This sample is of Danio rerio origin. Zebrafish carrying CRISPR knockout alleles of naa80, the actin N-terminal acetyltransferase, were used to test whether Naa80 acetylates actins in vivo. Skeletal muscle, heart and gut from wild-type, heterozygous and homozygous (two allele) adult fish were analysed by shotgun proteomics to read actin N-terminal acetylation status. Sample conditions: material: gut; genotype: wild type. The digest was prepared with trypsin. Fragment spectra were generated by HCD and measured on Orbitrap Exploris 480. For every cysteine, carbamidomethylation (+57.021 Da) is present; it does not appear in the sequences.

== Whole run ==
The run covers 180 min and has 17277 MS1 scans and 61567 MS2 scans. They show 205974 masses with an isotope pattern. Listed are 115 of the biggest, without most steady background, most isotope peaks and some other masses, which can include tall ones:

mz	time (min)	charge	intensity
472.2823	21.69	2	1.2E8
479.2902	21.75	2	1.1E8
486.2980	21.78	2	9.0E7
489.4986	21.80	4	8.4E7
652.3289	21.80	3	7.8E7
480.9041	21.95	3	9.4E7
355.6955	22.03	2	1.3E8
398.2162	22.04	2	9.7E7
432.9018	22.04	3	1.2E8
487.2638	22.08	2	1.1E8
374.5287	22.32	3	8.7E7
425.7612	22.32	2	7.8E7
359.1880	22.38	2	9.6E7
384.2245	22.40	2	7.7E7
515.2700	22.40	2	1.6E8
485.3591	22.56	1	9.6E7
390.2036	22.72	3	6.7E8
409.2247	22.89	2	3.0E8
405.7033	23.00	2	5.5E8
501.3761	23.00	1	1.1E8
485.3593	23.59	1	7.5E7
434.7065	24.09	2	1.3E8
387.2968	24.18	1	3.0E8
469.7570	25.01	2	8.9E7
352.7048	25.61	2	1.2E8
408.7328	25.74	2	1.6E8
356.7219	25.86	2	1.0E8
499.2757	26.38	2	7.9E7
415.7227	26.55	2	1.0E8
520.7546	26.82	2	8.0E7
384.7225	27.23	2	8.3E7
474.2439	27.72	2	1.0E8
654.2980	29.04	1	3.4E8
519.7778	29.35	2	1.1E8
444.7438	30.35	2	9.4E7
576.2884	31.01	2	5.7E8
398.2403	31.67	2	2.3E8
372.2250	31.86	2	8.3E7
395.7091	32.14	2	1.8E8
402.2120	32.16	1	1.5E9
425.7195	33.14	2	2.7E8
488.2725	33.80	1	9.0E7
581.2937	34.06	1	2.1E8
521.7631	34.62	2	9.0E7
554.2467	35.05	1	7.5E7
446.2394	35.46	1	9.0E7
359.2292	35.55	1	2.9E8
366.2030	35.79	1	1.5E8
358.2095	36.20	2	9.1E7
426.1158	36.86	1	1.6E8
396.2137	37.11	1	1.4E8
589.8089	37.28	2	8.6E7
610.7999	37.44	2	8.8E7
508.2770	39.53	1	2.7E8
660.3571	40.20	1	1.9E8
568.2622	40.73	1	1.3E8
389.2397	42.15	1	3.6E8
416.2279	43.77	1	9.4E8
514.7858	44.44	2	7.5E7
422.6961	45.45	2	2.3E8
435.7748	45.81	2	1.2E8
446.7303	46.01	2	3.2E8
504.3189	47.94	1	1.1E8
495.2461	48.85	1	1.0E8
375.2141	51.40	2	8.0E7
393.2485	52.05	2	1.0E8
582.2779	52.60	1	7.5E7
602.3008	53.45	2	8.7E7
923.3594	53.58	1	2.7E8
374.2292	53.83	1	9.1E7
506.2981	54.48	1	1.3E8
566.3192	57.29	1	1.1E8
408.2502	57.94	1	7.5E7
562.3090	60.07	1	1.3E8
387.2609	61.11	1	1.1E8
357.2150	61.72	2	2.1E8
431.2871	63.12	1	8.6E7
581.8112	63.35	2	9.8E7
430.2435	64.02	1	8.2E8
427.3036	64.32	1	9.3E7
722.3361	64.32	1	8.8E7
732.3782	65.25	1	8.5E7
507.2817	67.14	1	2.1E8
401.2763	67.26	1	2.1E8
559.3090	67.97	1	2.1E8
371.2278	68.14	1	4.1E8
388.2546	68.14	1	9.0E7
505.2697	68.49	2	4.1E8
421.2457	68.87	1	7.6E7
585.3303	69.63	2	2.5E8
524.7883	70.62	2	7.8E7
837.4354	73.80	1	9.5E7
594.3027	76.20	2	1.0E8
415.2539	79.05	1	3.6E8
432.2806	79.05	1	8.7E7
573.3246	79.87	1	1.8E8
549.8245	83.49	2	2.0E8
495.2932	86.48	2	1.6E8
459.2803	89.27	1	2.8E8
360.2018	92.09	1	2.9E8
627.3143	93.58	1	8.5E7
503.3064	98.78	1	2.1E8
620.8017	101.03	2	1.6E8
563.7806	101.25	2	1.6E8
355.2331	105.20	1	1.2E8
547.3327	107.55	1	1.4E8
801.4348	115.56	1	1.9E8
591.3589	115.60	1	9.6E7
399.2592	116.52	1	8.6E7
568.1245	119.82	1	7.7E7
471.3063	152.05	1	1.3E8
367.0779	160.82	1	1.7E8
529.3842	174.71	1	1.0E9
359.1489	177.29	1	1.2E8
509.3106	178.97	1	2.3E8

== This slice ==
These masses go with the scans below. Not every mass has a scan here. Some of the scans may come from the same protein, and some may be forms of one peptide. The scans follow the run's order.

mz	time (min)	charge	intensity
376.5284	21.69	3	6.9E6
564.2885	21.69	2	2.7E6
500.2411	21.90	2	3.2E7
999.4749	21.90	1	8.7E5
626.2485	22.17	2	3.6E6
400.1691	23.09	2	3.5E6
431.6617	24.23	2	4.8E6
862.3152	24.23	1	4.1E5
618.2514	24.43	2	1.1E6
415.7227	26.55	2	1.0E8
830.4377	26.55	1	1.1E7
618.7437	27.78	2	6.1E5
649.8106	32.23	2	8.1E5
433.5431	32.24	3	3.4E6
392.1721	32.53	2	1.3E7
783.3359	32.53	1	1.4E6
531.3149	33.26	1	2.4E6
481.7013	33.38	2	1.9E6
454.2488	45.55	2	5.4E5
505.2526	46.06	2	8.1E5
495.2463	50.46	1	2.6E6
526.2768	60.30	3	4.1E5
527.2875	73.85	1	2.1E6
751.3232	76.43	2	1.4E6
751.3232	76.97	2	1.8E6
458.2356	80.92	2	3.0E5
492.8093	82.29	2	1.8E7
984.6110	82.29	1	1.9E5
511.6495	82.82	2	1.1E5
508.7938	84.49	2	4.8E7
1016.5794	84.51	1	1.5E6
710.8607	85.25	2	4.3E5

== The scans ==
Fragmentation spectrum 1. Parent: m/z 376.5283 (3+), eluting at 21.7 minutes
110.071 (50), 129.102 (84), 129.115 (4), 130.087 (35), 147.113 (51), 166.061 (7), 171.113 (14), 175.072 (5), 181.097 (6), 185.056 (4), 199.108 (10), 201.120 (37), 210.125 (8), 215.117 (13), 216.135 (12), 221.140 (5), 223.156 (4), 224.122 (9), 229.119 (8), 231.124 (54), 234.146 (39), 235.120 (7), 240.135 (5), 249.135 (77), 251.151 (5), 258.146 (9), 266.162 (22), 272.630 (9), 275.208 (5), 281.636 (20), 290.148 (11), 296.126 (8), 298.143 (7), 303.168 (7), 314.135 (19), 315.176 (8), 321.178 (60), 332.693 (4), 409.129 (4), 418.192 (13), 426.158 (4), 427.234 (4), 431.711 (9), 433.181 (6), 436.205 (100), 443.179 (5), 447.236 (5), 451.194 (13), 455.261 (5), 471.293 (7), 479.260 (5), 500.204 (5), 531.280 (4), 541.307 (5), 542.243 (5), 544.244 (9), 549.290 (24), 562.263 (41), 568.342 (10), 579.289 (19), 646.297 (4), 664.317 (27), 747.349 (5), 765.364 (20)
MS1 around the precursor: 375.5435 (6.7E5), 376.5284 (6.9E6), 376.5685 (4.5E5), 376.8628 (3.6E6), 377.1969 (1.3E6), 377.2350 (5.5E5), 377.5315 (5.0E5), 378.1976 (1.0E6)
Peak identities:
y1 +K	147.113
y2 +S	234.146
y3 +S	321.178
y4 +D	436.205
y5 +L	549.290
y6 +D	664.317
y7 +T	765.364
y8^2 +P	431.711
b2 +KH	266.162
b5 +PTD	579.289
b5^2	290.148
y1-H2O	129.102
y1-NH3	130.087
y2-H2O	216.135
y3-H2O	303.168
y4-H2O	418.192
y5-H2O	531.280
y7-H2O	747.349
b2-NH3	249.135
b4-NH3	447.236
b4-NH3^2	224.122
b5-NH3	562.263
b5-NH3^2	281.636
internal PT-CO	171.113
internal SS	175.072
internal PT-H2O	181.097
internal PT	199.108
internal DL	229.119
internal HP	235.120
internal PTD-H2O	296.126
internal PTD	314.135
internal HPTD	451.194
internal PTDLD	542.243
H immonium	110.071
Match: KHPTDLDSSK [99%]
From: Creatine kinase U-type, mitochondrial (ckmt1, Q7ZUN7)

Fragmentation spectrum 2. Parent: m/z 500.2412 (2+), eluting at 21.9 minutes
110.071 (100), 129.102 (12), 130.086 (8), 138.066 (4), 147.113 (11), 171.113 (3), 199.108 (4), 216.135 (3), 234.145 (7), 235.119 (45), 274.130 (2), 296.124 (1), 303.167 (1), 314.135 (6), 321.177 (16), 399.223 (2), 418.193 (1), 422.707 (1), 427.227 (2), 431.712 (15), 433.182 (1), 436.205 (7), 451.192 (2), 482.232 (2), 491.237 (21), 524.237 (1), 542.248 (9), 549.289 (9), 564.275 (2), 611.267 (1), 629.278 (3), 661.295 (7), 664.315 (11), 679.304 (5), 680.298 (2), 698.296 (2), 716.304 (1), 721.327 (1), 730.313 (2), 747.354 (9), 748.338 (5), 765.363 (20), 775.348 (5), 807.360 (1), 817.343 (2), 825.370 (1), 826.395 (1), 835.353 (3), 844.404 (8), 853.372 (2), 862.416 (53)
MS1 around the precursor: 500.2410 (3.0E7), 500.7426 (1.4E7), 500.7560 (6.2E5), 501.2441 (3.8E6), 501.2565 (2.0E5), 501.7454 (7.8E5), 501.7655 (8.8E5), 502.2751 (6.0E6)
Relative to scan 1, this peptide measures about 128.10 Da lighter. The peaks in common include scan 1's y1, y2, y3, y4, y5, y6, y7 and y8^2. Shifted by that mass: that scan's b5 to 451.192 (b4 here).
Peak identities:
y1 +K	147.113
y2 +S	234.145
y3 +S	321.177
y4 +D	436.205
y5 +L	549.289
y6 +D	664.315
y7 +T	765.363
y8 +P	862.416
y8^2	431.712
b2 +HP	235.119
b4 +TD	451.192
b5 +L	564.275
b6 +D	679.304
b8 +SS	853.372
y1-H2O	129.102
y1-NH3	130.086
y2-H2O	216.135
y3-H2O	303.167
y4-H2O	418.193
y7-H2O	747.354
y8-H2O	844.404
y8-H2O^2	422.707
b4-H2O	433.182
b6-H2O	661.295
b8-H2O	835.353
a8	825.370
parent-H2O^2	491.237
internal PT-CO	171.113
internal PT	199.108
internal PTD-H2O	296.124
internal PTD	314.135
internal PTDLD	542.248
internal PTDLDS	629.278
H immonium	110.071
Match: HPTDLDSSK [99%]
From: Creatine kinase U-type, mitochondrial (ckmt1, Q7ZUN7)

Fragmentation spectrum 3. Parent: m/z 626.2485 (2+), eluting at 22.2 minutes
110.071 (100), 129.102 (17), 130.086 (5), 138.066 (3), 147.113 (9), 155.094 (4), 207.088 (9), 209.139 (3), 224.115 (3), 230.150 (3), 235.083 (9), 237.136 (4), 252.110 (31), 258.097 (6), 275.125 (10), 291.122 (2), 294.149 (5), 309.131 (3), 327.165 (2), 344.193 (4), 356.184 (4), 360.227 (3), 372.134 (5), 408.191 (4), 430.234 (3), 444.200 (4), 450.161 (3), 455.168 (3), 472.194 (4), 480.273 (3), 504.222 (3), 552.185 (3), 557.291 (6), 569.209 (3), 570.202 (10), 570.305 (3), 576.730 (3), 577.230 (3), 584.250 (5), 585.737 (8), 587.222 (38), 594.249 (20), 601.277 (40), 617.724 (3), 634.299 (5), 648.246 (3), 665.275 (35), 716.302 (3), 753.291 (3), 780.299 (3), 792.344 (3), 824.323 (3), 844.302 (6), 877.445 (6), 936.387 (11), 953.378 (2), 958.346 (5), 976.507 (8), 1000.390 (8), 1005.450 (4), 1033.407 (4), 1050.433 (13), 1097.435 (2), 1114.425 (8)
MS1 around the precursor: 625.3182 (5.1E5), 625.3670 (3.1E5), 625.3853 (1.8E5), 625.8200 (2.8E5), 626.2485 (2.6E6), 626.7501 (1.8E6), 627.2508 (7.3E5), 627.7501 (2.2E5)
Peak identities:
y1 +K	147.113
y2 +M(+15.99)	294.149
y3 +N	408.191
y5 +PC	665.275
y6 +D	780.299
y8 +GY	1000.390
y9 +N	1114.425
b2 +HN	252.110
b3 +G	309.131
b4 +Y	472.194
b5 +D	587.222
b7 +PC	844.302
b8 +N	958.346
y1-H2O	129.102
y1-NH3	130.086
y2-CH4SO	230.150
y3-CH4SO	344.193
y4-CH4SO	504.222
y5-CH4SO	601.277
y5-NH3	648.246
y6-CH4SO	716.302
y8-CH4SO	936.387
y9-CH4SO	1050.433
b2-NH3	235.083
b3-H2O	291.122
b4-NH3	455.168
b5-H2O	569.209
a2	224.115
a4	444.200
parent-CH4SO^2	594.249
internal PCN	372.134
internal NGYD	450.161
H immonium	110.071
Match: HNGYDPCNM(+15.99)K [99%]
From: Creatine kinase U-type, mitochondrial (ckmt1, Q7ZUN7)

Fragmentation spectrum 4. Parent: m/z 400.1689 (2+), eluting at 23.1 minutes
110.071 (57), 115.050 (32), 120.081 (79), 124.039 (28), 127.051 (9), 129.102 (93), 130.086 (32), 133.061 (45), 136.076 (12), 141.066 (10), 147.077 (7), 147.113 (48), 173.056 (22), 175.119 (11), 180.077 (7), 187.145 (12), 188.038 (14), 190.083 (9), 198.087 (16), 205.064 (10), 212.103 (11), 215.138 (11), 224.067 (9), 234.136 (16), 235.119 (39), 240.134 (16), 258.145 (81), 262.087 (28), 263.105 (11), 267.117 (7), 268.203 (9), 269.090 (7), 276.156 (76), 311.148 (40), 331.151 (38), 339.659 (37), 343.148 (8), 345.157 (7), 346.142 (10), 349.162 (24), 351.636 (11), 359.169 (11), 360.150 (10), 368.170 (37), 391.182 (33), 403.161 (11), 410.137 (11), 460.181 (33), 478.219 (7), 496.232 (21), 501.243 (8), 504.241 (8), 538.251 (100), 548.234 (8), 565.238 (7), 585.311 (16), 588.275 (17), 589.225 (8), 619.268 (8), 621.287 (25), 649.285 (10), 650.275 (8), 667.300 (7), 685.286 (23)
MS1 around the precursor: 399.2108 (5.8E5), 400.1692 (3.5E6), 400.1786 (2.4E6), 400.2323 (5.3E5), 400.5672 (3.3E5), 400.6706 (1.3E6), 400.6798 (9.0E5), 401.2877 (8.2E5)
Peak identities:
y1 +K	147.113
y2 +E	276.156
y3 +D	391.182
y4 +F	538.251
y5 +M(+15.99)	685.286
y5^2	343.148
b2 +GG	115.050
b3 +M(+15.99)	262.087
y1-H2O	129.102
y1-NH3	130.086
y2-H2O	258.145
y5-CH4SO	621.287
y5-CH4SO^2	311.148
b3-CH4SO	198.087
b4-CH4SO	345.157
b5-CH4SO	460.181
b6-CH4SO	589.225
parent-CH4SO^2	368.170
internal M(+15.99)FD	410.137
F immonium	120.081
Match: GGM(+15.99)FDEK [99%]
From: Creatine kinase U-type, mitochondrial (ckmt1, Q7ZUN7)

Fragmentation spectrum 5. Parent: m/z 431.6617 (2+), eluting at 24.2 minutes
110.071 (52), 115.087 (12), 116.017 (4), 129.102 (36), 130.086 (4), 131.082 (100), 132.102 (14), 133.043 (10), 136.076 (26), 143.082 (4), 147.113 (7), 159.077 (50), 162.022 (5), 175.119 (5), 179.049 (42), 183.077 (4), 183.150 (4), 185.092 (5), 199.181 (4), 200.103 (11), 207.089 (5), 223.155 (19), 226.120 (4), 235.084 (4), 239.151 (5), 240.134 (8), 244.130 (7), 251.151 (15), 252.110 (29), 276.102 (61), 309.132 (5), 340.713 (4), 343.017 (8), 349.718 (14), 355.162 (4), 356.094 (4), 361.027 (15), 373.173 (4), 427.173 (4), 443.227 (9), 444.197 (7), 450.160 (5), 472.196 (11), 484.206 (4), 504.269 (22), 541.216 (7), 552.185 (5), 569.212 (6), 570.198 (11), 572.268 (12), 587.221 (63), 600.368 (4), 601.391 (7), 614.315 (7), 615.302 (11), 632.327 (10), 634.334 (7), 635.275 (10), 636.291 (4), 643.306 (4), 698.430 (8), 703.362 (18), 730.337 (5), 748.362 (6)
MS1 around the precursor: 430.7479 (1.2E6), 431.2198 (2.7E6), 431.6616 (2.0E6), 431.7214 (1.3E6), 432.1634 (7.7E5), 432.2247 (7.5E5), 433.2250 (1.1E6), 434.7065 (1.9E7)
Compared with scan 3, this peptide measures about 389.17 Da lighter. The peaks in common include scan 3's b2, b3, b4 and b5. Moved by the same mass: scan 3's y5 to 276.102 (y2 here).
Peak identities:
y1 +C	179.049
y2 +P	276.102
b2 +HN	252.110
b3 +G	309.132
b4 +Y	472.196
b5 +D	587.221
b2-NH3	235.084
b5-H2O	569.212
b5-NH3	570.198
a4	444.197
internal NGYD	450.160
H immonium	110.071
C(cam) immonium	133.043
Y immonium	136.076
Match: HNGYDPC [95%]
From: Creatine kinase U-type, mitochondrial (ckmt1, Q7ZUN7)

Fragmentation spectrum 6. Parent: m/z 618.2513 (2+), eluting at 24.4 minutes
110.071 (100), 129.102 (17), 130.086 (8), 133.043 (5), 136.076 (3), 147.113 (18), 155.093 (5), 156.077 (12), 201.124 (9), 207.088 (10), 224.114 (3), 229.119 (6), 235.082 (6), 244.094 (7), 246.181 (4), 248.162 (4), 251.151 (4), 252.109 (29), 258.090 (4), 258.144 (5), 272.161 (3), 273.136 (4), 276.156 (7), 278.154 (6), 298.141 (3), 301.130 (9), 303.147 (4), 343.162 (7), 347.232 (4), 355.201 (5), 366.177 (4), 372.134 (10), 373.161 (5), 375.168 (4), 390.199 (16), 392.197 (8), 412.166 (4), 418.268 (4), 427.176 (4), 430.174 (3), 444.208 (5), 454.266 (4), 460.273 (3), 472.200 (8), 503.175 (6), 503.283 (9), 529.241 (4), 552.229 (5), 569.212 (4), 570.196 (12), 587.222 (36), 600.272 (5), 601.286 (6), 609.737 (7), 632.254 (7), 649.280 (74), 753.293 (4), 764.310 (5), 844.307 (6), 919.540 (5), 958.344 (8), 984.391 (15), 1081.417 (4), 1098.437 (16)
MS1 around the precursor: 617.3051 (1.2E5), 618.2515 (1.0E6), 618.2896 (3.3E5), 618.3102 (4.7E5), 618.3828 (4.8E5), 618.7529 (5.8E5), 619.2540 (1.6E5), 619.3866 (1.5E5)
Compared with scan 3, the neutral mass is about 15.99 Da lighter. The peaks in common include scan 3's b2, b4, b5, b7, b8 and y1. Moved by the same mass: that scan's y2 to 278.154, y3 to 392.197, y5 to 649.280, y6 to 764.310, y8 to 984.391.
Peak identities:
y1 +K	147.113
y2 +M	278.154
y3 +N	392.197
y4 +C	552.229
y5 +P	649.280
y6 +D	764.310
y8 +GY	984.391
y9 +N	1098.437
b2 +HN	252.109
b4 +GY	472.200
b5 +D	587.222
b7 +PC	844.307
b8 +N	958.344
y1-H2O	129.102
y1-NH3	130.086
y3-NH3	375.168
y5-NH3	632.254
y9-NH3	1081.417
b2-NH3	235.082
b5-H2O	569.212
b5-NH3	570.196
a2	224.114
parent-NH3^2	609.737
internal PC	258.090
internal PCN	372.134
internal PCNM	503.175
H immonium	110.071
C(cam) immonium	133.043
Y immonium	136.076
Match: HNGYDPCNMK [99%]
From: Creatine kinase U-type, mitochondrial (ckmt1, Q7ZUN7)

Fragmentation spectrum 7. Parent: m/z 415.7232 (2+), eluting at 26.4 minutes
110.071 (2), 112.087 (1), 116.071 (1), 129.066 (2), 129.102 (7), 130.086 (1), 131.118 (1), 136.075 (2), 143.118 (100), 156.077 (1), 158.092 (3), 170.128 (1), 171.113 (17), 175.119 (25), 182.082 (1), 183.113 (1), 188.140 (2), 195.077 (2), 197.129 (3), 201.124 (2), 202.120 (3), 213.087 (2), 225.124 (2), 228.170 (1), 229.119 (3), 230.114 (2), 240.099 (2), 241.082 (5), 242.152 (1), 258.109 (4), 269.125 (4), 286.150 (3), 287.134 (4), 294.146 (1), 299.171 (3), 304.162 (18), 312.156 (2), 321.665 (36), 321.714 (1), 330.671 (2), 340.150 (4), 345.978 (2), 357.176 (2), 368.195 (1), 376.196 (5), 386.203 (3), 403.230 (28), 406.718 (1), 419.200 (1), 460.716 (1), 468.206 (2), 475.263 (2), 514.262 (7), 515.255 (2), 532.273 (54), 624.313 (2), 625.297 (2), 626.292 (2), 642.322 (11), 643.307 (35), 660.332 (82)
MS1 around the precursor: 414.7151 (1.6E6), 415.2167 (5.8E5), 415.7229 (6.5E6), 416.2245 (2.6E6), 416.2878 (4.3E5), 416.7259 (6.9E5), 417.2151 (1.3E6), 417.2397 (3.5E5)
Peak identities:
y1 +R	175.119
y2 +E	304.162
y3 +V	403.230
y4 +E	532.273
y5 +Q	660.332
y5^2	330.671
b2 +GL	171.113
b3 +Q	299.171
y1-NH3	158.092
y2-H2O	286.150
y2-NH3	287.134
y3-NH3	386.203
y4-H2O	514.262
y5-H2O	642.322
y5-NH3	643.307
y5-H2O^2	321.665
a2	143.118
parent-H2O^2	406.718
internal EV-CO	201.124
internal EV	229.119
internal QE-CO	230.114
internal QE-H2O	240.099
internal LQ	242.152
internal QE	258.109
internal QEV	357.176
R-NH3 immonium	112.087
Match: GLQEVER [99%]
From: Creatine kinase U-type, mitochondrial (ckmt1, Q7ZUN7)

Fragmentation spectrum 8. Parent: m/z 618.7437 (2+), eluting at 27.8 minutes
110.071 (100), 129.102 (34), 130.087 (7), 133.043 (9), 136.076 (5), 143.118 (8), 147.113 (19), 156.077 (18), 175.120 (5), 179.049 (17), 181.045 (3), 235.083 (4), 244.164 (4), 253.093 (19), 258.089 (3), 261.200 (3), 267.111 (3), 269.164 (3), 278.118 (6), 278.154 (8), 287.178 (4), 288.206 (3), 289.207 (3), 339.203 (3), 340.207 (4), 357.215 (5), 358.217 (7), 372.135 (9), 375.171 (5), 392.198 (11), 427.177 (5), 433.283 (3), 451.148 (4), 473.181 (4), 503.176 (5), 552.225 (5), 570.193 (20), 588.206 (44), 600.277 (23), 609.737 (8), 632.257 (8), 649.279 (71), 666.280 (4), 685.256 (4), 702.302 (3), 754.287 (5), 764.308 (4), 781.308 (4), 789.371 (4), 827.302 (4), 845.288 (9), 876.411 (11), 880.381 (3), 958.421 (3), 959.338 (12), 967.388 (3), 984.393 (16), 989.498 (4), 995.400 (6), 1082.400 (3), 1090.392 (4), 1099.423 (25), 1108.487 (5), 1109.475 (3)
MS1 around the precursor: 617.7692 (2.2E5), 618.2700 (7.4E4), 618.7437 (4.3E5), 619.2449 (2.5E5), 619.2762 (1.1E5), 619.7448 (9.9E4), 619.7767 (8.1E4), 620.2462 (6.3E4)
Against scan 6, the neutral mass is about 0.98 Da heavier. Recurring here: scan 6's y1, y2, y3, y4, y5, y6 and y8. Shifted by that mass: scan 6's b2 to 253.093, b4 to 473.181, b5 to 588.206, b7 to 845.288, b8 to 959.338.
Peak identities:
y1 +K	147.113
y2 +M	278.154
y3 +N	392.198
y4 +C	552.225
y5 +P	649.279
y6 +D	764.308
y8 +GY	984.393
y9 +N(+0.98)	1099.423
b2 +HN(+0.98)	253.093
b4 +GY	473.181
b5 +D	588.206
b6 +P	685.256
b7 +C	845.288
b8 +N	959.338
b9 +M	1090.392
y1-H2O	129.102
y1-NH3	130.087
y3-NH3	375.171
y5-NH3	632.257
y9-NH3	1082.400
b2-H2O	235.083
b5-H2O	570.193
parent-H2O^2	609.737
internal PC	258.089
internal PCN	372.135
internal N(+0.98)GYD	451.148
internal PCNM	503.176
H immonium	110.071
C(cam) immonium	133.043
Y immonium	136.076
Match: HN(+0.98)GYDPCNMK [99%]
From: Creatine kinase U-type, mitochondrial (ckmt1, Q7ZUN7)

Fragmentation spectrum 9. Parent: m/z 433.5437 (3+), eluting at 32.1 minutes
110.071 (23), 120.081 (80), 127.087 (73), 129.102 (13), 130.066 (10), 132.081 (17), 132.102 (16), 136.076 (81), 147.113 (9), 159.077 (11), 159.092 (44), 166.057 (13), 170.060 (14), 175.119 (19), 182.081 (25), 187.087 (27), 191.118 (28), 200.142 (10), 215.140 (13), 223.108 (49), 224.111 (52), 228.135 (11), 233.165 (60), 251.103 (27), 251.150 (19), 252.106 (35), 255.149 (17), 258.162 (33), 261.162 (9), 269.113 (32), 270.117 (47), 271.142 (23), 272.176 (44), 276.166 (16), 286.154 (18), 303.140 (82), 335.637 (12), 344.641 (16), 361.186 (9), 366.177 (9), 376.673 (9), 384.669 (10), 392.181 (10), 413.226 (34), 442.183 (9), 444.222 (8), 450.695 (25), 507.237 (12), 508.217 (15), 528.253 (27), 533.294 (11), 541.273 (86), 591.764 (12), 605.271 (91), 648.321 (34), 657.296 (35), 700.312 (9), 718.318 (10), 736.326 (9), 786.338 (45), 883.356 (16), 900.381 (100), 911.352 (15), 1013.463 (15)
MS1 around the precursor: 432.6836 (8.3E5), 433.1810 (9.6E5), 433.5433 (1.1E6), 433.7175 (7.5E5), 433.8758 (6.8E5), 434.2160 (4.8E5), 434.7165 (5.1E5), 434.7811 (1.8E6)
Peak identities:
y1 +R	175.119
y2 +T	276.166
y3 +H	413.226
y4 +D	528.253
y5 +E	657.296
y6 +E	786.338
y7 +N	900.381
y7^2	450.695
y8 +I	1013.463
y8^2	507.237
b2 +VW	286.154
y6-H2O^2	384.669
y7-NH3	883.356
y7-NH3^2	442.183
y9-NH3^2	591.764
a2	258.162
H immonium	110.071
W immonium	159.092
Match: VWINEEDHTR [98%]
From: Creatine kinase U-type, mitochondrial (ckmt1, Q7ZUN7)

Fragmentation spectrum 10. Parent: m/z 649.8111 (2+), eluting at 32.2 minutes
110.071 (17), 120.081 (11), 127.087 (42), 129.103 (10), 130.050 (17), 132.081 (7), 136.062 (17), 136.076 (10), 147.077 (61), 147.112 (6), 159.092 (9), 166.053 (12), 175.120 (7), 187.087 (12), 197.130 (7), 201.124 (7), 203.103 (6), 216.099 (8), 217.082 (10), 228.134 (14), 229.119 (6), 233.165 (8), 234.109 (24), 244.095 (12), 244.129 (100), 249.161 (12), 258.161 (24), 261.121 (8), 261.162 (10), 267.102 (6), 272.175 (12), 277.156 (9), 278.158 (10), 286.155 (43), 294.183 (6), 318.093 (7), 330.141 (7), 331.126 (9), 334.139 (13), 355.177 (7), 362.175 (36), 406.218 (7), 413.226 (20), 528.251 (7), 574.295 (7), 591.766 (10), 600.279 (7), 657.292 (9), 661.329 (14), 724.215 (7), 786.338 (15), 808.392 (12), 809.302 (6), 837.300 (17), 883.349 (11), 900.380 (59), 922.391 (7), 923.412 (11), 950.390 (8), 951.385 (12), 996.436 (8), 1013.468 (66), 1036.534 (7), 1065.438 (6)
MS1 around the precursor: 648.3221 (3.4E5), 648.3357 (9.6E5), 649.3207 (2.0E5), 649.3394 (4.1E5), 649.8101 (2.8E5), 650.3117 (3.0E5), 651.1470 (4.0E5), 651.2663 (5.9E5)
Same neutral mass as scan 9, at another charge and at about the same time. Shared peaks include scan 9's b2, y1, y3, y4, y5, y6, y7 and y8.
Peak identities:
y1 +R	175.120
y3 +HT	413.226
y4 +D	528.251
y5 +E	657.292
y6 +E	786.338
y7 +N	900.380
y8 +I	1013.468
y9^2 +W	600.279
b2 +VW	286.155
y7-NH3	883.349
y8-NH3	996.436
y9-NH3^2	591.766
a2	258.161
H immonium	110.071
W immonium	159.092
Match: VWINEEDHTR [99%]
From: Creatine kinase U-type, mitochondrial (ckmt1, Q7ZUN7)

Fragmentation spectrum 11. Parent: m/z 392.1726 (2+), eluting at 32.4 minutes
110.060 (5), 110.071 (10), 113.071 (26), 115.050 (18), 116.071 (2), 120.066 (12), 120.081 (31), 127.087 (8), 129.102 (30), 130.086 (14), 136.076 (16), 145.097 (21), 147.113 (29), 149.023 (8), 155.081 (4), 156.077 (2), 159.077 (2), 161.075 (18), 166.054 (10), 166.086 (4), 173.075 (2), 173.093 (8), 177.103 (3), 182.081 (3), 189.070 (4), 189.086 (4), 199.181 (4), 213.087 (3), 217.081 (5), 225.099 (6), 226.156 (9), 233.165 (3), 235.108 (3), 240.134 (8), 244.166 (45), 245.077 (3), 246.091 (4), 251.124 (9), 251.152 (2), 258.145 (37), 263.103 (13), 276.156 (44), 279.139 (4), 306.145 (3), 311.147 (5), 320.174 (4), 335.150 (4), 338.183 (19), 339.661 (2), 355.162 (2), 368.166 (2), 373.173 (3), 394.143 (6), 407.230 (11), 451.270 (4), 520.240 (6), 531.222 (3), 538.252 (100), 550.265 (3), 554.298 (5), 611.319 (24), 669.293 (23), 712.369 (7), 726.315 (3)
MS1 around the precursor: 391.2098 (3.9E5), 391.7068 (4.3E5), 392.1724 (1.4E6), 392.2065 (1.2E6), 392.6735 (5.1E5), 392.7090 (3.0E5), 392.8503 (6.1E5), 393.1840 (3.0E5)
Compared with scan 4, the neutral mass is about 15.99 Da lighter. Shared peaks include scan 4's b2, y1, y2 and y4. Moved by the same mass, divided by the ion's charge: scan 4's b3 to 246.091, y5 to 669.293, y5^2 to 335.150.
Peak identities:
y1 +K	147.113
y2 +E	276.156
y4 +FD	538.252
y5 +M	669.293
y5^2	335.150
y6 +G	726.315
b2 +GG	115.050
b3 +M	246.091
y1-H2O	129.102
y1-NH3	130.086
y2-H2O	258.145
y3-H2O	373.173
y4-H2O	520.240
internal GM-CO	161.075
internal GM	189.070
internal DE-CO	217.081
internal FD-CO	235.108
internal DE	245.077
internal FD	263.103
internal MFD	394.143
F immonium	120.081
Match: GGMFDEK [95%]
From: Creatine kinase U-type, mitochondrial (ckmt1, Q7ZUN7)

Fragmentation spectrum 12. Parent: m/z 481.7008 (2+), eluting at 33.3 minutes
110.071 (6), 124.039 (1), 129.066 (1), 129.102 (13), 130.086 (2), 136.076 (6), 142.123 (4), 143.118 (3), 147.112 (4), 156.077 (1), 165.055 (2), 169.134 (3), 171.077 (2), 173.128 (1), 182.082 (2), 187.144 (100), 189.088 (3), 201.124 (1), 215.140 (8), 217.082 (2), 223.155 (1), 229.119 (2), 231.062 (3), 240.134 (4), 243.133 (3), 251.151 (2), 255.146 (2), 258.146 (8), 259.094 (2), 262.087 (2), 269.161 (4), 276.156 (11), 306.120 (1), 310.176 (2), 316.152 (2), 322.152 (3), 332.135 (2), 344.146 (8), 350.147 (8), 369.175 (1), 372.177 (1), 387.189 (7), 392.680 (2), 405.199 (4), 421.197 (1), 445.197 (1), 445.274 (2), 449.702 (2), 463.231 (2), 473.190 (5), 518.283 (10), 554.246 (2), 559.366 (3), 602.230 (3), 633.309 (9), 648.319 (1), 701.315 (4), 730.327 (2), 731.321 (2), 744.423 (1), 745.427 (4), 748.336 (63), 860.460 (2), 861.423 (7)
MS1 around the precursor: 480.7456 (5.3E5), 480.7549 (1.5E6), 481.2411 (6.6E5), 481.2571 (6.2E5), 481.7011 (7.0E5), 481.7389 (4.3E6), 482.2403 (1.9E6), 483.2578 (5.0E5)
Compared with scan 4, the neutral mass is about 163.06 Da heavier. Shared peaks include scan 4's b3. Shifted by that mass: that scan's y1 to 310.176 (y2 here), y3 to 554.246 (y4 here), y4 to 701.315 (y5 here).
Peak identities:
y1 +Y	182.082
y2 +K	310.176
y4 +DE	554.246
y5 +F	701.315
b3 +GGM(+15.99)	262.087
parent-CH4SO^2	449.702
parent-NH3^2	473.190
Y immonium	136.076
Match: GGM(+15.99)FDEKY [55%]
From: Creatine kinase U-type, mitochondrial (ckmt1, Q7ZUN7), if the peptide is right

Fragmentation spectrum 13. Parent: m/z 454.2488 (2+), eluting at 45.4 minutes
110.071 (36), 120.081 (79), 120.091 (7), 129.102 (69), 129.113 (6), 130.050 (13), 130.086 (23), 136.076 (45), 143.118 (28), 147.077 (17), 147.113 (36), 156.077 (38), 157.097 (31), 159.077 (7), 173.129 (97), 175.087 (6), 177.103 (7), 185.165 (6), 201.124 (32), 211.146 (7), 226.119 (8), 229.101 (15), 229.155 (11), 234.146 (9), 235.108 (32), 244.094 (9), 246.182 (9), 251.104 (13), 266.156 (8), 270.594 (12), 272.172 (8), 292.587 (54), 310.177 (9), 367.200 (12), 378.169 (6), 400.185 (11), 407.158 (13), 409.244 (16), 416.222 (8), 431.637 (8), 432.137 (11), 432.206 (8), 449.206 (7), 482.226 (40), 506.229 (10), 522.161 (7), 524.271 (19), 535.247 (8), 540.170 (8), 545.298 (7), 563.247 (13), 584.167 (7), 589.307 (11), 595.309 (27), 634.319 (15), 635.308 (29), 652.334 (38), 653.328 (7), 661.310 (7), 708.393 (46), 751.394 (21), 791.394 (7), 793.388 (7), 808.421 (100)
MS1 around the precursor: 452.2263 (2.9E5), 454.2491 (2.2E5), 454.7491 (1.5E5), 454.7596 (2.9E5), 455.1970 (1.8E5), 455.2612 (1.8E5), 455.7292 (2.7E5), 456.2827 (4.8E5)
Peak identities:
y1 +K	147.113
y2 +V	246.182
y3 +Y	409.244
y4 +D	524.271
y5 +Q	652.334
y6 +V	751.394
y7 +G	808.421
b2 +VG	157.097
y1-NH3	130.086
y2-NH3	229.155
y5-H2O	634.319
y5-NH3	635.308
y7-NH3	791.394
b4-NH3	367.200
b5-NH3	482.226
a2	129.102
internal DYV	378.169
internal GVQD	400.185
internal QDY	407.158
Y immonium	136.076
Match: VGVQDYVK [99%]
From: ER membrane protein complex subunit 1 (emc1, A0A8M9PDY1)

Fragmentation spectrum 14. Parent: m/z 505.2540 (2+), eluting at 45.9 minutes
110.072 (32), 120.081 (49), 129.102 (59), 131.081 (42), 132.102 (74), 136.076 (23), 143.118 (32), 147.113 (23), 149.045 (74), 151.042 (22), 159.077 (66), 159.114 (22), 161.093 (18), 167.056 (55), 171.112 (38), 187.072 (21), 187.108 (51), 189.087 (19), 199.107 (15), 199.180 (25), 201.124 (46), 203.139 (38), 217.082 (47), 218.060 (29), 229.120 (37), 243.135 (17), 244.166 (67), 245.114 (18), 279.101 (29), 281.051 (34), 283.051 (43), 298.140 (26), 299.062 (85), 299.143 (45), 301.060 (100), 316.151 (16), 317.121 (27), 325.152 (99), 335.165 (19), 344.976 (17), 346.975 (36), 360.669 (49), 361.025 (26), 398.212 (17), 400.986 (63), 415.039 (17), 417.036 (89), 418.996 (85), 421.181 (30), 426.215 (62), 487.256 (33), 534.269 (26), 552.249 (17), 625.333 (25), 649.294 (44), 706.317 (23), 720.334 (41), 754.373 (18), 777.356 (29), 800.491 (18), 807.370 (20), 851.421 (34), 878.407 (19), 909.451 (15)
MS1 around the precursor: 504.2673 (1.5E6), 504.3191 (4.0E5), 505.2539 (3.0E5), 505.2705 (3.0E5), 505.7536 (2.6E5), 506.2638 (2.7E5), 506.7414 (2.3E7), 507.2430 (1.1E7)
Peak identities:
y1 +L	132.102
y2 +A	203.139
y6	625.333
y7 +E	754.373
y8 +P	851.421
y8^2	426.215
b2 +TG	159.077
b8	807.370
b9 +A	878.407
a2	131.081
H immonium	110.072
Match: TGPEGHIDAL [98%]
From: ER membrane protein complex subunit 1 (emc1, A0A8M9PDY1)

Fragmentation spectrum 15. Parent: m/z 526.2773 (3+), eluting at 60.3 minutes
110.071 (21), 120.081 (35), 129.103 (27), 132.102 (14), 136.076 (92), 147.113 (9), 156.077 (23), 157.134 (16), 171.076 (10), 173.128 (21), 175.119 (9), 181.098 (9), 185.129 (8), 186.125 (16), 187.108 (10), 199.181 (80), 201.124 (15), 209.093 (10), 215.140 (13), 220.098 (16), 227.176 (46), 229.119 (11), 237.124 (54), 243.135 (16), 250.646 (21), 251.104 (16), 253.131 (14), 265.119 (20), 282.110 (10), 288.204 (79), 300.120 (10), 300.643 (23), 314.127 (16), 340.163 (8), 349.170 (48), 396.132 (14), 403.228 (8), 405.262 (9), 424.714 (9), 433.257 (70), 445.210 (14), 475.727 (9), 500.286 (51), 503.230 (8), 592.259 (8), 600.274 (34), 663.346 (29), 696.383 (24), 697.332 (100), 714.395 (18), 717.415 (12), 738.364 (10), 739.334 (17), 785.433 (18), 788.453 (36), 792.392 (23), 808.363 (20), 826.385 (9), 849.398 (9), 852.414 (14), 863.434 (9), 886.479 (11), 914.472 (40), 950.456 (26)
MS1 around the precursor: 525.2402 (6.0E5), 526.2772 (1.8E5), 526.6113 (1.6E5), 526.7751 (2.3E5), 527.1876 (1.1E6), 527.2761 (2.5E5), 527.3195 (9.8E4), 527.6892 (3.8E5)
Peak identities:
y1 +R	175.119
y2 +L	288.204
y3 +D	403.228
y4 +P	500.286
y4^2	250.646
y5 +Y	663.346
y6 +E	792.392
y7 +A	863.434
y8 +S	950.456
y8^2	475.727
b3 +RIY	433.257
b6 +PPS	714.395
b7 +A	785.433
b8 +E	914.472
b6-H2O	696.383
a3	405.262
a8	886.479
internal YPPS	445.210
Y immonium	136.076
Match: RIYPPSAEYPDLR [99%]
From: Creatine kinase U-type, mitochondrial (ckmt1, Q7ZUN7)

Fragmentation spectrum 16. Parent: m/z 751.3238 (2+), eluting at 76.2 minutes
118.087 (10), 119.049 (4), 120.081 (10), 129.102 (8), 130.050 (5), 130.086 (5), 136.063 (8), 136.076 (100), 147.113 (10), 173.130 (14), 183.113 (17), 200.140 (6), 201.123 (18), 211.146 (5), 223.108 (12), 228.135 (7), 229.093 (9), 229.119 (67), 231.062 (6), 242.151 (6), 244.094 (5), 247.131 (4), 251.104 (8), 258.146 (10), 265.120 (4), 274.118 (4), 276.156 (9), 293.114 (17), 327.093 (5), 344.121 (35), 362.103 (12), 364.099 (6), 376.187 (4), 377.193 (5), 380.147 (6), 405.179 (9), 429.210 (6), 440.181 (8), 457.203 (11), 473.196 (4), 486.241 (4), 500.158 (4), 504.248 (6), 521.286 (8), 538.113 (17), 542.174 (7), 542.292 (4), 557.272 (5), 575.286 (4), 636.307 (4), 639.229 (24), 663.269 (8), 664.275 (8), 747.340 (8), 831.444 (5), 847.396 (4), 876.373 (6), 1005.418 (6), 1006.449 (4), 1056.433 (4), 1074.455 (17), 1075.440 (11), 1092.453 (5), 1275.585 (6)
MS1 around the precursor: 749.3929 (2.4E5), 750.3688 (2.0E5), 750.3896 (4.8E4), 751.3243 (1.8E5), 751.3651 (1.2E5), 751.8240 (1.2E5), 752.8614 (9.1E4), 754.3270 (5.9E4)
Peak identities:
y1 +V	118.087
y2 +E	247.131
b2 +TV	201.123
b3 +G	258.146
b4 +M(+15.99)	405.179
b5 +V	504.248
b6 +A	575.286
b8 +GD	747.340
b9 +E	876.373
b10 +E	1005.418
b11 +S	1092.453
y2-H2O	229.119
b2-H2O	183.113
b5-H2O	486.241
b6-H2O	557.272
b11-H2O	1074.455
a2	173.130
internal SY-CO	223.108
internal VAG	228.135
internal AGD	244.094
internal SY	251.104
internal YE-CO	265.120
internal YE	293.114
internal ESY	380.147
Y immonium	136.076
Match: TVGM(+15.99)VAGDEESYEV [99%]
From: Creatine kinase U-type, mitochondrial (ckmt1, Q7ZUN7)

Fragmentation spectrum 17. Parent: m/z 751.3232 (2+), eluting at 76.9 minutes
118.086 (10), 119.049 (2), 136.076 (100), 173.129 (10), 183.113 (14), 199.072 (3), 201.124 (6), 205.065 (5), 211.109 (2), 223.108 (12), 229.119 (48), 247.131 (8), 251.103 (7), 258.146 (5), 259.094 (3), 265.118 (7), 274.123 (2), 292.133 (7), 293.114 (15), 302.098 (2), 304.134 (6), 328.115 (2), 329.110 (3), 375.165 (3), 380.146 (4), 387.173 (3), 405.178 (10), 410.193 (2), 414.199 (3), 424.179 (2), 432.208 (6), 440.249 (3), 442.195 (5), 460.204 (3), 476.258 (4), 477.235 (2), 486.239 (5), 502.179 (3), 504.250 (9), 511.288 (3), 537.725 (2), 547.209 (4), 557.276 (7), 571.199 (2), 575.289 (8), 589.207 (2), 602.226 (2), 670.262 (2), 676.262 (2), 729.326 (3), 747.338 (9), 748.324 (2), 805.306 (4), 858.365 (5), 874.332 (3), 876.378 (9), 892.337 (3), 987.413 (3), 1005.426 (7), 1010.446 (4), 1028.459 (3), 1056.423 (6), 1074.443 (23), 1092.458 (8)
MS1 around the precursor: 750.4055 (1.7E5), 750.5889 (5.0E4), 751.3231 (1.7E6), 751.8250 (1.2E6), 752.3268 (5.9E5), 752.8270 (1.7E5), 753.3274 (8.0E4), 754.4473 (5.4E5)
The same precursor as scan 16. Shared peaks include that scan's b5, b6, b8, b9, b10, b11, y1 and y2.
Peak identities:
y1 +V	118.086
y2 +E	247.131
y3 +Y	410.193
b2 +TV	201.124
b3 +G	258.146
b4 +M(+15.99)	405.178
b5 +V	504.250
b6 +A	575.289
b8 +GD	747.338
b9 +E	876.378
b10 +E	1005.426
b11 +S	1092.458
y2-H2O	229.119
b2-H2O	183.113
b4-H2O	387.173
b5-CH4SO	440.249
b5-H2O	486.239
b6-CH4SO	511.288
b6-H2O	557.276
b8-H2O	729.326
b9-H2O	858.365
b10-H2O	987.413
b11-CH4SO	1028.459
b11-H2O	1074.443
a2	173.129
a5	476.258
internal GM(+15.99)	205.065
internal SY-CO	223.108
internal SY	251.103
internal EE	259.094
internal YE-CO	265.118
internal YE	293.114
internal GDE	302.098
internal VGM(+15.99)	304.134
internal ESY	380.146
Y immonium	136.076
Match: TVGM(+15.99)VAGDEESYEV [99%]
From: Creatine kinase U-type, mitochondrial (ckmt1, Q7ZUN7)

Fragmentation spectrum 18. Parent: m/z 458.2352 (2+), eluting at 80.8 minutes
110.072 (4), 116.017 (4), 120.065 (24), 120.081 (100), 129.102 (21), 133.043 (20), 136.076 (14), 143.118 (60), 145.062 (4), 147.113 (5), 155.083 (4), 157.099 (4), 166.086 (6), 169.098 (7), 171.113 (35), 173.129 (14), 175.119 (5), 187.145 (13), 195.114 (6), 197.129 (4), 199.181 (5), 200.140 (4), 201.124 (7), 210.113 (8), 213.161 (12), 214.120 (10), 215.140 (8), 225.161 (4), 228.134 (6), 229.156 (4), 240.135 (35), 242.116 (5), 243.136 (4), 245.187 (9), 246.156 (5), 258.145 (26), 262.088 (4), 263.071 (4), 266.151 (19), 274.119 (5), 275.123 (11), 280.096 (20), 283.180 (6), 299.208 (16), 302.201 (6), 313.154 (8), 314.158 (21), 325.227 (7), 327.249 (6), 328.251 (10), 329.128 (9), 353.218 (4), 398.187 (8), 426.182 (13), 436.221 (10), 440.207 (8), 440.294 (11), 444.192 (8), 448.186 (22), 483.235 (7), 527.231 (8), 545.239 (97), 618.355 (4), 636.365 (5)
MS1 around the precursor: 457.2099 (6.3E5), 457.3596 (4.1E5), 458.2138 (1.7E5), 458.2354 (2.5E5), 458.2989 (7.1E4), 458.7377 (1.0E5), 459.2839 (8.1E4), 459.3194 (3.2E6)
Peak identities:
y1 +T	120.065
y2 +C	280.096
y4 +PA	448.186
y5 +P	545.239
b2 +GL	171.113
b3 +S	258.145
b7	636.365
y2-H2O	262.088
y5-H2O	527.231
b3-H2O	240.135
b4-H2O	353.218
b7-H2O	618.355
a2	143.118
internal PPA	266.151
internal PAC	329.128
internal PPAC	426.182
C(cam) immonium	133.043
Match: GLSLPPACT [99%]
From: Creatine kinase U-type, mitochondrial (ckmt1, Q7ZUN7)

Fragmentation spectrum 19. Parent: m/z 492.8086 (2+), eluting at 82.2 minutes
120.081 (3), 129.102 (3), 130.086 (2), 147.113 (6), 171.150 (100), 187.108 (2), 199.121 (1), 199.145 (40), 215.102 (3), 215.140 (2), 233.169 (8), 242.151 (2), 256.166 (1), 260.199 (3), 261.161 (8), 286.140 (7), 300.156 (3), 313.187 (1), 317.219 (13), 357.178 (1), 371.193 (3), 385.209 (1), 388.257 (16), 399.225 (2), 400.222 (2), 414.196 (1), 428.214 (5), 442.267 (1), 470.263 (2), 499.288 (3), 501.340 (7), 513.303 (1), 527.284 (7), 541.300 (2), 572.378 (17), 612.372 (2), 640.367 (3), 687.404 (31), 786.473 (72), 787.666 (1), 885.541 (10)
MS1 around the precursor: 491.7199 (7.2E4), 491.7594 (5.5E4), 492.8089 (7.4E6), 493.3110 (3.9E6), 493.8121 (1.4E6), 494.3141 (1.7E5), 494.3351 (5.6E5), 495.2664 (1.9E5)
Peak identities:
y1 +K	147.113
y2 +L	260.199
y3 +G	317.219
y4 +A	388.257
y5 +L	501.340
y6 +A	572.378
y7 +D	687.404
y8 +V	786.473
y9 +V	885.541
b2 +VV	199.145
y1-H2O	129.102
y1-NH3	130.086
a2	171.150
internal VD-CO	187.108
internal VD	215.102
internal LAG	242.151
internal ALA	256.166
internal VDA	286.140
internal DAL	300.156
internal ALAG	313.187
internal DALA	371.193
internal VVDA	385.209
internal VDAL	399.225
Match: VVVDALAGLK [99%]
From: Creatine kinase U-type, mitochondrial (ckmt1, Q7ZUN7)

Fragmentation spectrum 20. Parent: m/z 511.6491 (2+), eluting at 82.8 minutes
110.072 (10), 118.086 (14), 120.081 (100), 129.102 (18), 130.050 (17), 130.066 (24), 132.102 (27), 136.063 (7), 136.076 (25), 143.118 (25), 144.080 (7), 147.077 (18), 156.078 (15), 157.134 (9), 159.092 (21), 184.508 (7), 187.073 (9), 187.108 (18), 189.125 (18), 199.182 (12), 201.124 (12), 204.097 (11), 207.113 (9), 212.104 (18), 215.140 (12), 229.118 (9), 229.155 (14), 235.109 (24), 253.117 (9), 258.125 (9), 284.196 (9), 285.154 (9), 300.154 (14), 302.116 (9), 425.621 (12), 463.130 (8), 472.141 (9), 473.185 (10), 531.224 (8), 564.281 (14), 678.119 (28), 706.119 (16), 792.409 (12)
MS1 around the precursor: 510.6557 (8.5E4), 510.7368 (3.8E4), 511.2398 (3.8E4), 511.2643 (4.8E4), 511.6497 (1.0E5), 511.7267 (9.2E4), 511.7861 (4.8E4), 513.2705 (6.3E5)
Peak identities: nothing assigned
Match: no peptide assigned

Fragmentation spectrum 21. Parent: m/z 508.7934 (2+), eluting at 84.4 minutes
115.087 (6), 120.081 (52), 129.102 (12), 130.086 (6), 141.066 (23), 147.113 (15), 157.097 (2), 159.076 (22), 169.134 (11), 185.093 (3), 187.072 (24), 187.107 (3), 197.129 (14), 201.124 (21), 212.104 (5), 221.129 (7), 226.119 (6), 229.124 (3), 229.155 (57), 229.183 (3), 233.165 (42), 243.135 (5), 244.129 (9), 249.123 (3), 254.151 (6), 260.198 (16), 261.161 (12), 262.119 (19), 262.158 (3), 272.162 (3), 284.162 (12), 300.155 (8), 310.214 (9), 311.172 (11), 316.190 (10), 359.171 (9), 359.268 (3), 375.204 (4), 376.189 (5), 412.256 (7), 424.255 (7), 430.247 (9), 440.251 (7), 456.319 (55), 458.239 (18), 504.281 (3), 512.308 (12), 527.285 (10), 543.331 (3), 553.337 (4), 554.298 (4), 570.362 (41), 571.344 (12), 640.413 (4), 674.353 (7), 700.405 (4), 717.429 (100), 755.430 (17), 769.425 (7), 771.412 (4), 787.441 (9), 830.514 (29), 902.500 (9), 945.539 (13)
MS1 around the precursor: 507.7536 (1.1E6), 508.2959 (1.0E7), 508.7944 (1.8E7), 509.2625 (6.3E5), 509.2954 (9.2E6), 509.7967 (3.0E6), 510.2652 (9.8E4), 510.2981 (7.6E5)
Peak identities:
y1 +K	147.113
y2 +I	260.198
y3 +V	359.268
y4 +P	456.319
y5 +N	570.362
y6 +F	717.429
y7 +I	830.514
y8 +D	945.539
b2 +AD	187.072
b3 +I	300.155
y1-H2O	129.102
y1-NH3	130.086
y5-NH3	553.337
y6-NH3	700.405
a2	159.076
a3	272.162
internal PV-CO	169.134
internal PV	197.129
internal NP	212.104
internal IF-CO	233.165
internal IF	261.161
internal FN	262.119
internal PVI	310.214
internal NPV	311.172
internal FNP	359.171
internal IFN	375.204
internal DIF	376.189
internal NPVI	424.255
internal FNPV	458.239
F immonium	120.081
Match: ADIFNPVIK [99%]
From: Creatine kinase U-type, mitochondrial (ckmt1, Q7ZUN7)

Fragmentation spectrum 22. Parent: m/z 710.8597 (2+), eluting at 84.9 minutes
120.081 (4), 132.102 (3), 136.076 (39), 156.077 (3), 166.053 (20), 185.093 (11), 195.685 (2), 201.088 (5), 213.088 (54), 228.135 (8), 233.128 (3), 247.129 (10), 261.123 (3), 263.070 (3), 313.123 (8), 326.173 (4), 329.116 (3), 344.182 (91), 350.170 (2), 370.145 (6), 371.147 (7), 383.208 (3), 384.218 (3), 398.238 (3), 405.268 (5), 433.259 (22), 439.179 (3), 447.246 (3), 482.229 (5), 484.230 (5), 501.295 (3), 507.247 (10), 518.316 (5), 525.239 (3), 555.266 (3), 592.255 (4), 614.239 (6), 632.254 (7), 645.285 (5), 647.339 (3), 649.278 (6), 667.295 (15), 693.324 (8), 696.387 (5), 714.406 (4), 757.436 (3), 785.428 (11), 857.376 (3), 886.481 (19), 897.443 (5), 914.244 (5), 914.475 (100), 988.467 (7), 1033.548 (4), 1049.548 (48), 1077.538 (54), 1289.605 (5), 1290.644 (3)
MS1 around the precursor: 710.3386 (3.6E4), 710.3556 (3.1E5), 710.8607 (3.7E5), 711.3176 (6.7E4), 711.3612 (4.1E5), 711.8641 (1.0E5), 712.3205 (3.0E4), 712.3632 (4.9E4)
Compared with scan 15, this peptide measures about 156.11 Da lighter. Shared peaks include scan 15's b3, b6, b7 and b8. Moved by the same mass: scan 15's y2 to 132.102 (y1 here), y3 to 247.129 (y2 here), y4 to 344.182 (y3 here), y5 to 507.247 (y4 here).
Peak identities:
y1 +L	132.102
y2 +D	247.129
y3 +P	344.182
y4 +Y	507.247
y9	988.467
b3 +RIY	433.259
b6 +PPS	714.406
b7 +A	785.428
b8 +E	914.475
b9 +Y	1077.538
b11 +PD	1289.605
y3-H2O	326.173
b6-H2O	696.387
b7-H2O^2	384.218
b8-NH3	897.443
a3	405.268
a7	757.436
a8	886.481
a9	1049.548
internal PS	185.093
internal AE	201.088
internal PD	213.088
internal YP-CO	233.128
internal YP	261.123
internal PPSAE	482.229
internal PPSAEY	645.285
Y immonium	136.076
Match: RIYPPSAEYPDL [99%]
From: Creatine kinase U-type, mitochondrial (ckmt1, Q7ZUN7)

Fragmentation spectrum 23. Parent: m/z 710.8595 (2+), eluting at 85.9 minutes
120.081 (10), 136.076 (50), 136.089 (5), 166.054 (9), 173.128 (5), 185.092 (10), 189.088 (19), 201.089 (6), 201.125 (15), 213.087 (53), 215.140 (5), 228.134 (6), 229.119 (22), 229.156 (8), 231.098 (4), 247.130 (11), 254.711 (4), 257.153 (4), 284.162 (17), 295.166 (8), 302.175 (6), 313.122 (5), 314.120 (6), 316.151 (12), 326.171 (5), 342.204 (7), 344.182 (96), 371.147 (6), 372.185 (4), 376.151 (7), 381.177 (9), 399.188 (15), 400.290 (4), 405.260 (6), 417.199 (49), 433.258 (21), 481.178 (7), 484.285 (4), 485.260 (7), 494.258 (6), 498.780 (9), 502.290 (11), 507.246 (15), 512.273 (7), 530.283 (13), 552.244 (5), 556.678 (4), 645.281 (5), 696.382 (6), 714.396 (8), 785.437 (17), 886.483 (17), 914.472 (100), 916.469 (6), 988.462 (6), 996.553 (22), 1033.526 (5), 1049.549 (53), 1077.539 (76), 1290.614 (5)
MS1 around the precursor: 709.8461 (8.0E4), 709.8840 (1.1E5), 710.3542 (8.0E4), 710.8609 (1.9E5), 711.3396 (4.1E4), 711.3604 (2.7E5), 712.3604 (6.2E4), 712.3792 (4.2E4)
The same precursor as scan 22. The peaks in common include scan 22's b6, b7, b8, b9, y2, y3, y4 and y9.
Peak identities:
y2 +DL	247.130
y3 +P	344.182
y4 +Y	507.246
y9	988.462
b3 +RIY	433.258
b6 +PPS	714.396
b7 +A	785.437
b8 +E	914.472
b9 +Y	1077.539
y2-H2O	229.119
y3-H2O	326.171
b6-H2O	696.382
a3	405.260
a8	886.483
a9	1049.549
internal PS	185.092
internal AE	201.089
internal PD	213.087
internal YPD	376.151
Y immonium	136.076
Match: RIYPPSAEYPDL [99%]
From: Creatine kinase U-type, mitochondrial (ckmt1, Q7ZUN7)

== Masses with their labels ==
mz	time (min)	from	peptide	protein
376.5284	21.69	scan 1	KHPTDLDSSK	ckmt1
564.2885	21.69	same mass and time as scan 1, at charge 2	KHPTDLDSSK	ckmt1
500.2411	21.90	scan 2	HPTDLDSSK	ckmt1
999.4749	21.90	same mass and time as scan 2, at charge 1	HPTDLDSSK	ckmt1
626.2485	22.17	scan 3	HNGYDPCNM(+15.99)K	ckmt1
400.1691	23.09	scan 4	GGM(+15.99)FDEK	ckmt1
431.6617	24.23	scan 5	HNGYDPC	ckmt1
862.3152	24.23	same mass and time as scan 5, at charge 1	HNGYDPC	ckmt1
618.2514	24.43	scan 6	HNGYDPCNMK	ckmt1
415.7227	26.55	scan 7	GLQEVER	ckmt1
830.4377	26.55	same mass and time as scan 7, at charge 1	GLQEVER	ckmt1
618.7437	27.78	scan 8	HN(+0.98)GYDPCNMK	ckmt1
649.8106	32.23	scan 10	VWINEEDHTR	ckmt1
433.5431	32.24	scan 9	VWINEEDHTR	ckmt1
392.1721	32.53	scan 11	GGMFDEK	ckmt1
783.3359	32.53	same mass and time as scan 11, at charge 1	GGMFDEK	ckmt1
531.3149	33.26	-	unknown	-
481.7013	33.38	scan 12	GGM(+15.99)FDEKY (uncertain)	ckmt1, if the peptide is right
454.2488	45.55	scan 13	VGVQDYVK	emc1
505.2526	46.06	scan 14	TGPEGHIDAL	emc1
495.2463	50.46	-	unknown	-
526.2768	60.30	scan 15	RIYPPSAEYPDLR	ckmt1
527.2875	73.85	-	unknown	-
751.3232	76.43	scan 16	TVGM(+15.99)VAGDEESYEV	ckmt1
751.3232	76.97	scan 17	TVGM(+15.99)VAGDEESYEV	ckmt1
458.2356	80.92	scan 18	GLSLPPACT	ckmt1
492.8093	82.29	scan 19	VVVDALAGLK	ckmt1
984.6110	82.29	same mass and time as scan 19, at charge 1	VVVDALAGLK	ckmt1
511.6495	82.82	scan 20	unknown	-
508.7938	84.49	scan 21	ADIFNPVIK	ckmt1
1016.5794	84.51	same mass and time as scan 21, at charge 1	ADIFNPVIK	ckmt1
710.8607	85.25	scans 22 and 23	RIYPPSAEYPDL	ckmt1

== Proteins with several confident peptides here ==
- Scans 1, 2, 3, 4, 5, 6, 7, 8, 9, 10, 11, 15, 16, 17, 18, 19, 21, 22 and 23: 13 peptides of Creatine kinase U-type, mitochondrial (ckmt1, Q7ZUN7). These scans cover residues 46-58, 105-118, 120-128, 131-149, 152-158, 173-181, 191-200, 261-270 and 290-296 of its 417 residues. Scan 12 may belong here too.
- Scans 13 and 14: 2 peptides of ER membrane protein complex subunit 1 (emc1, A0A8M9PDY1). These scans cover residues 81-90 and 134-141 of its 964 residues.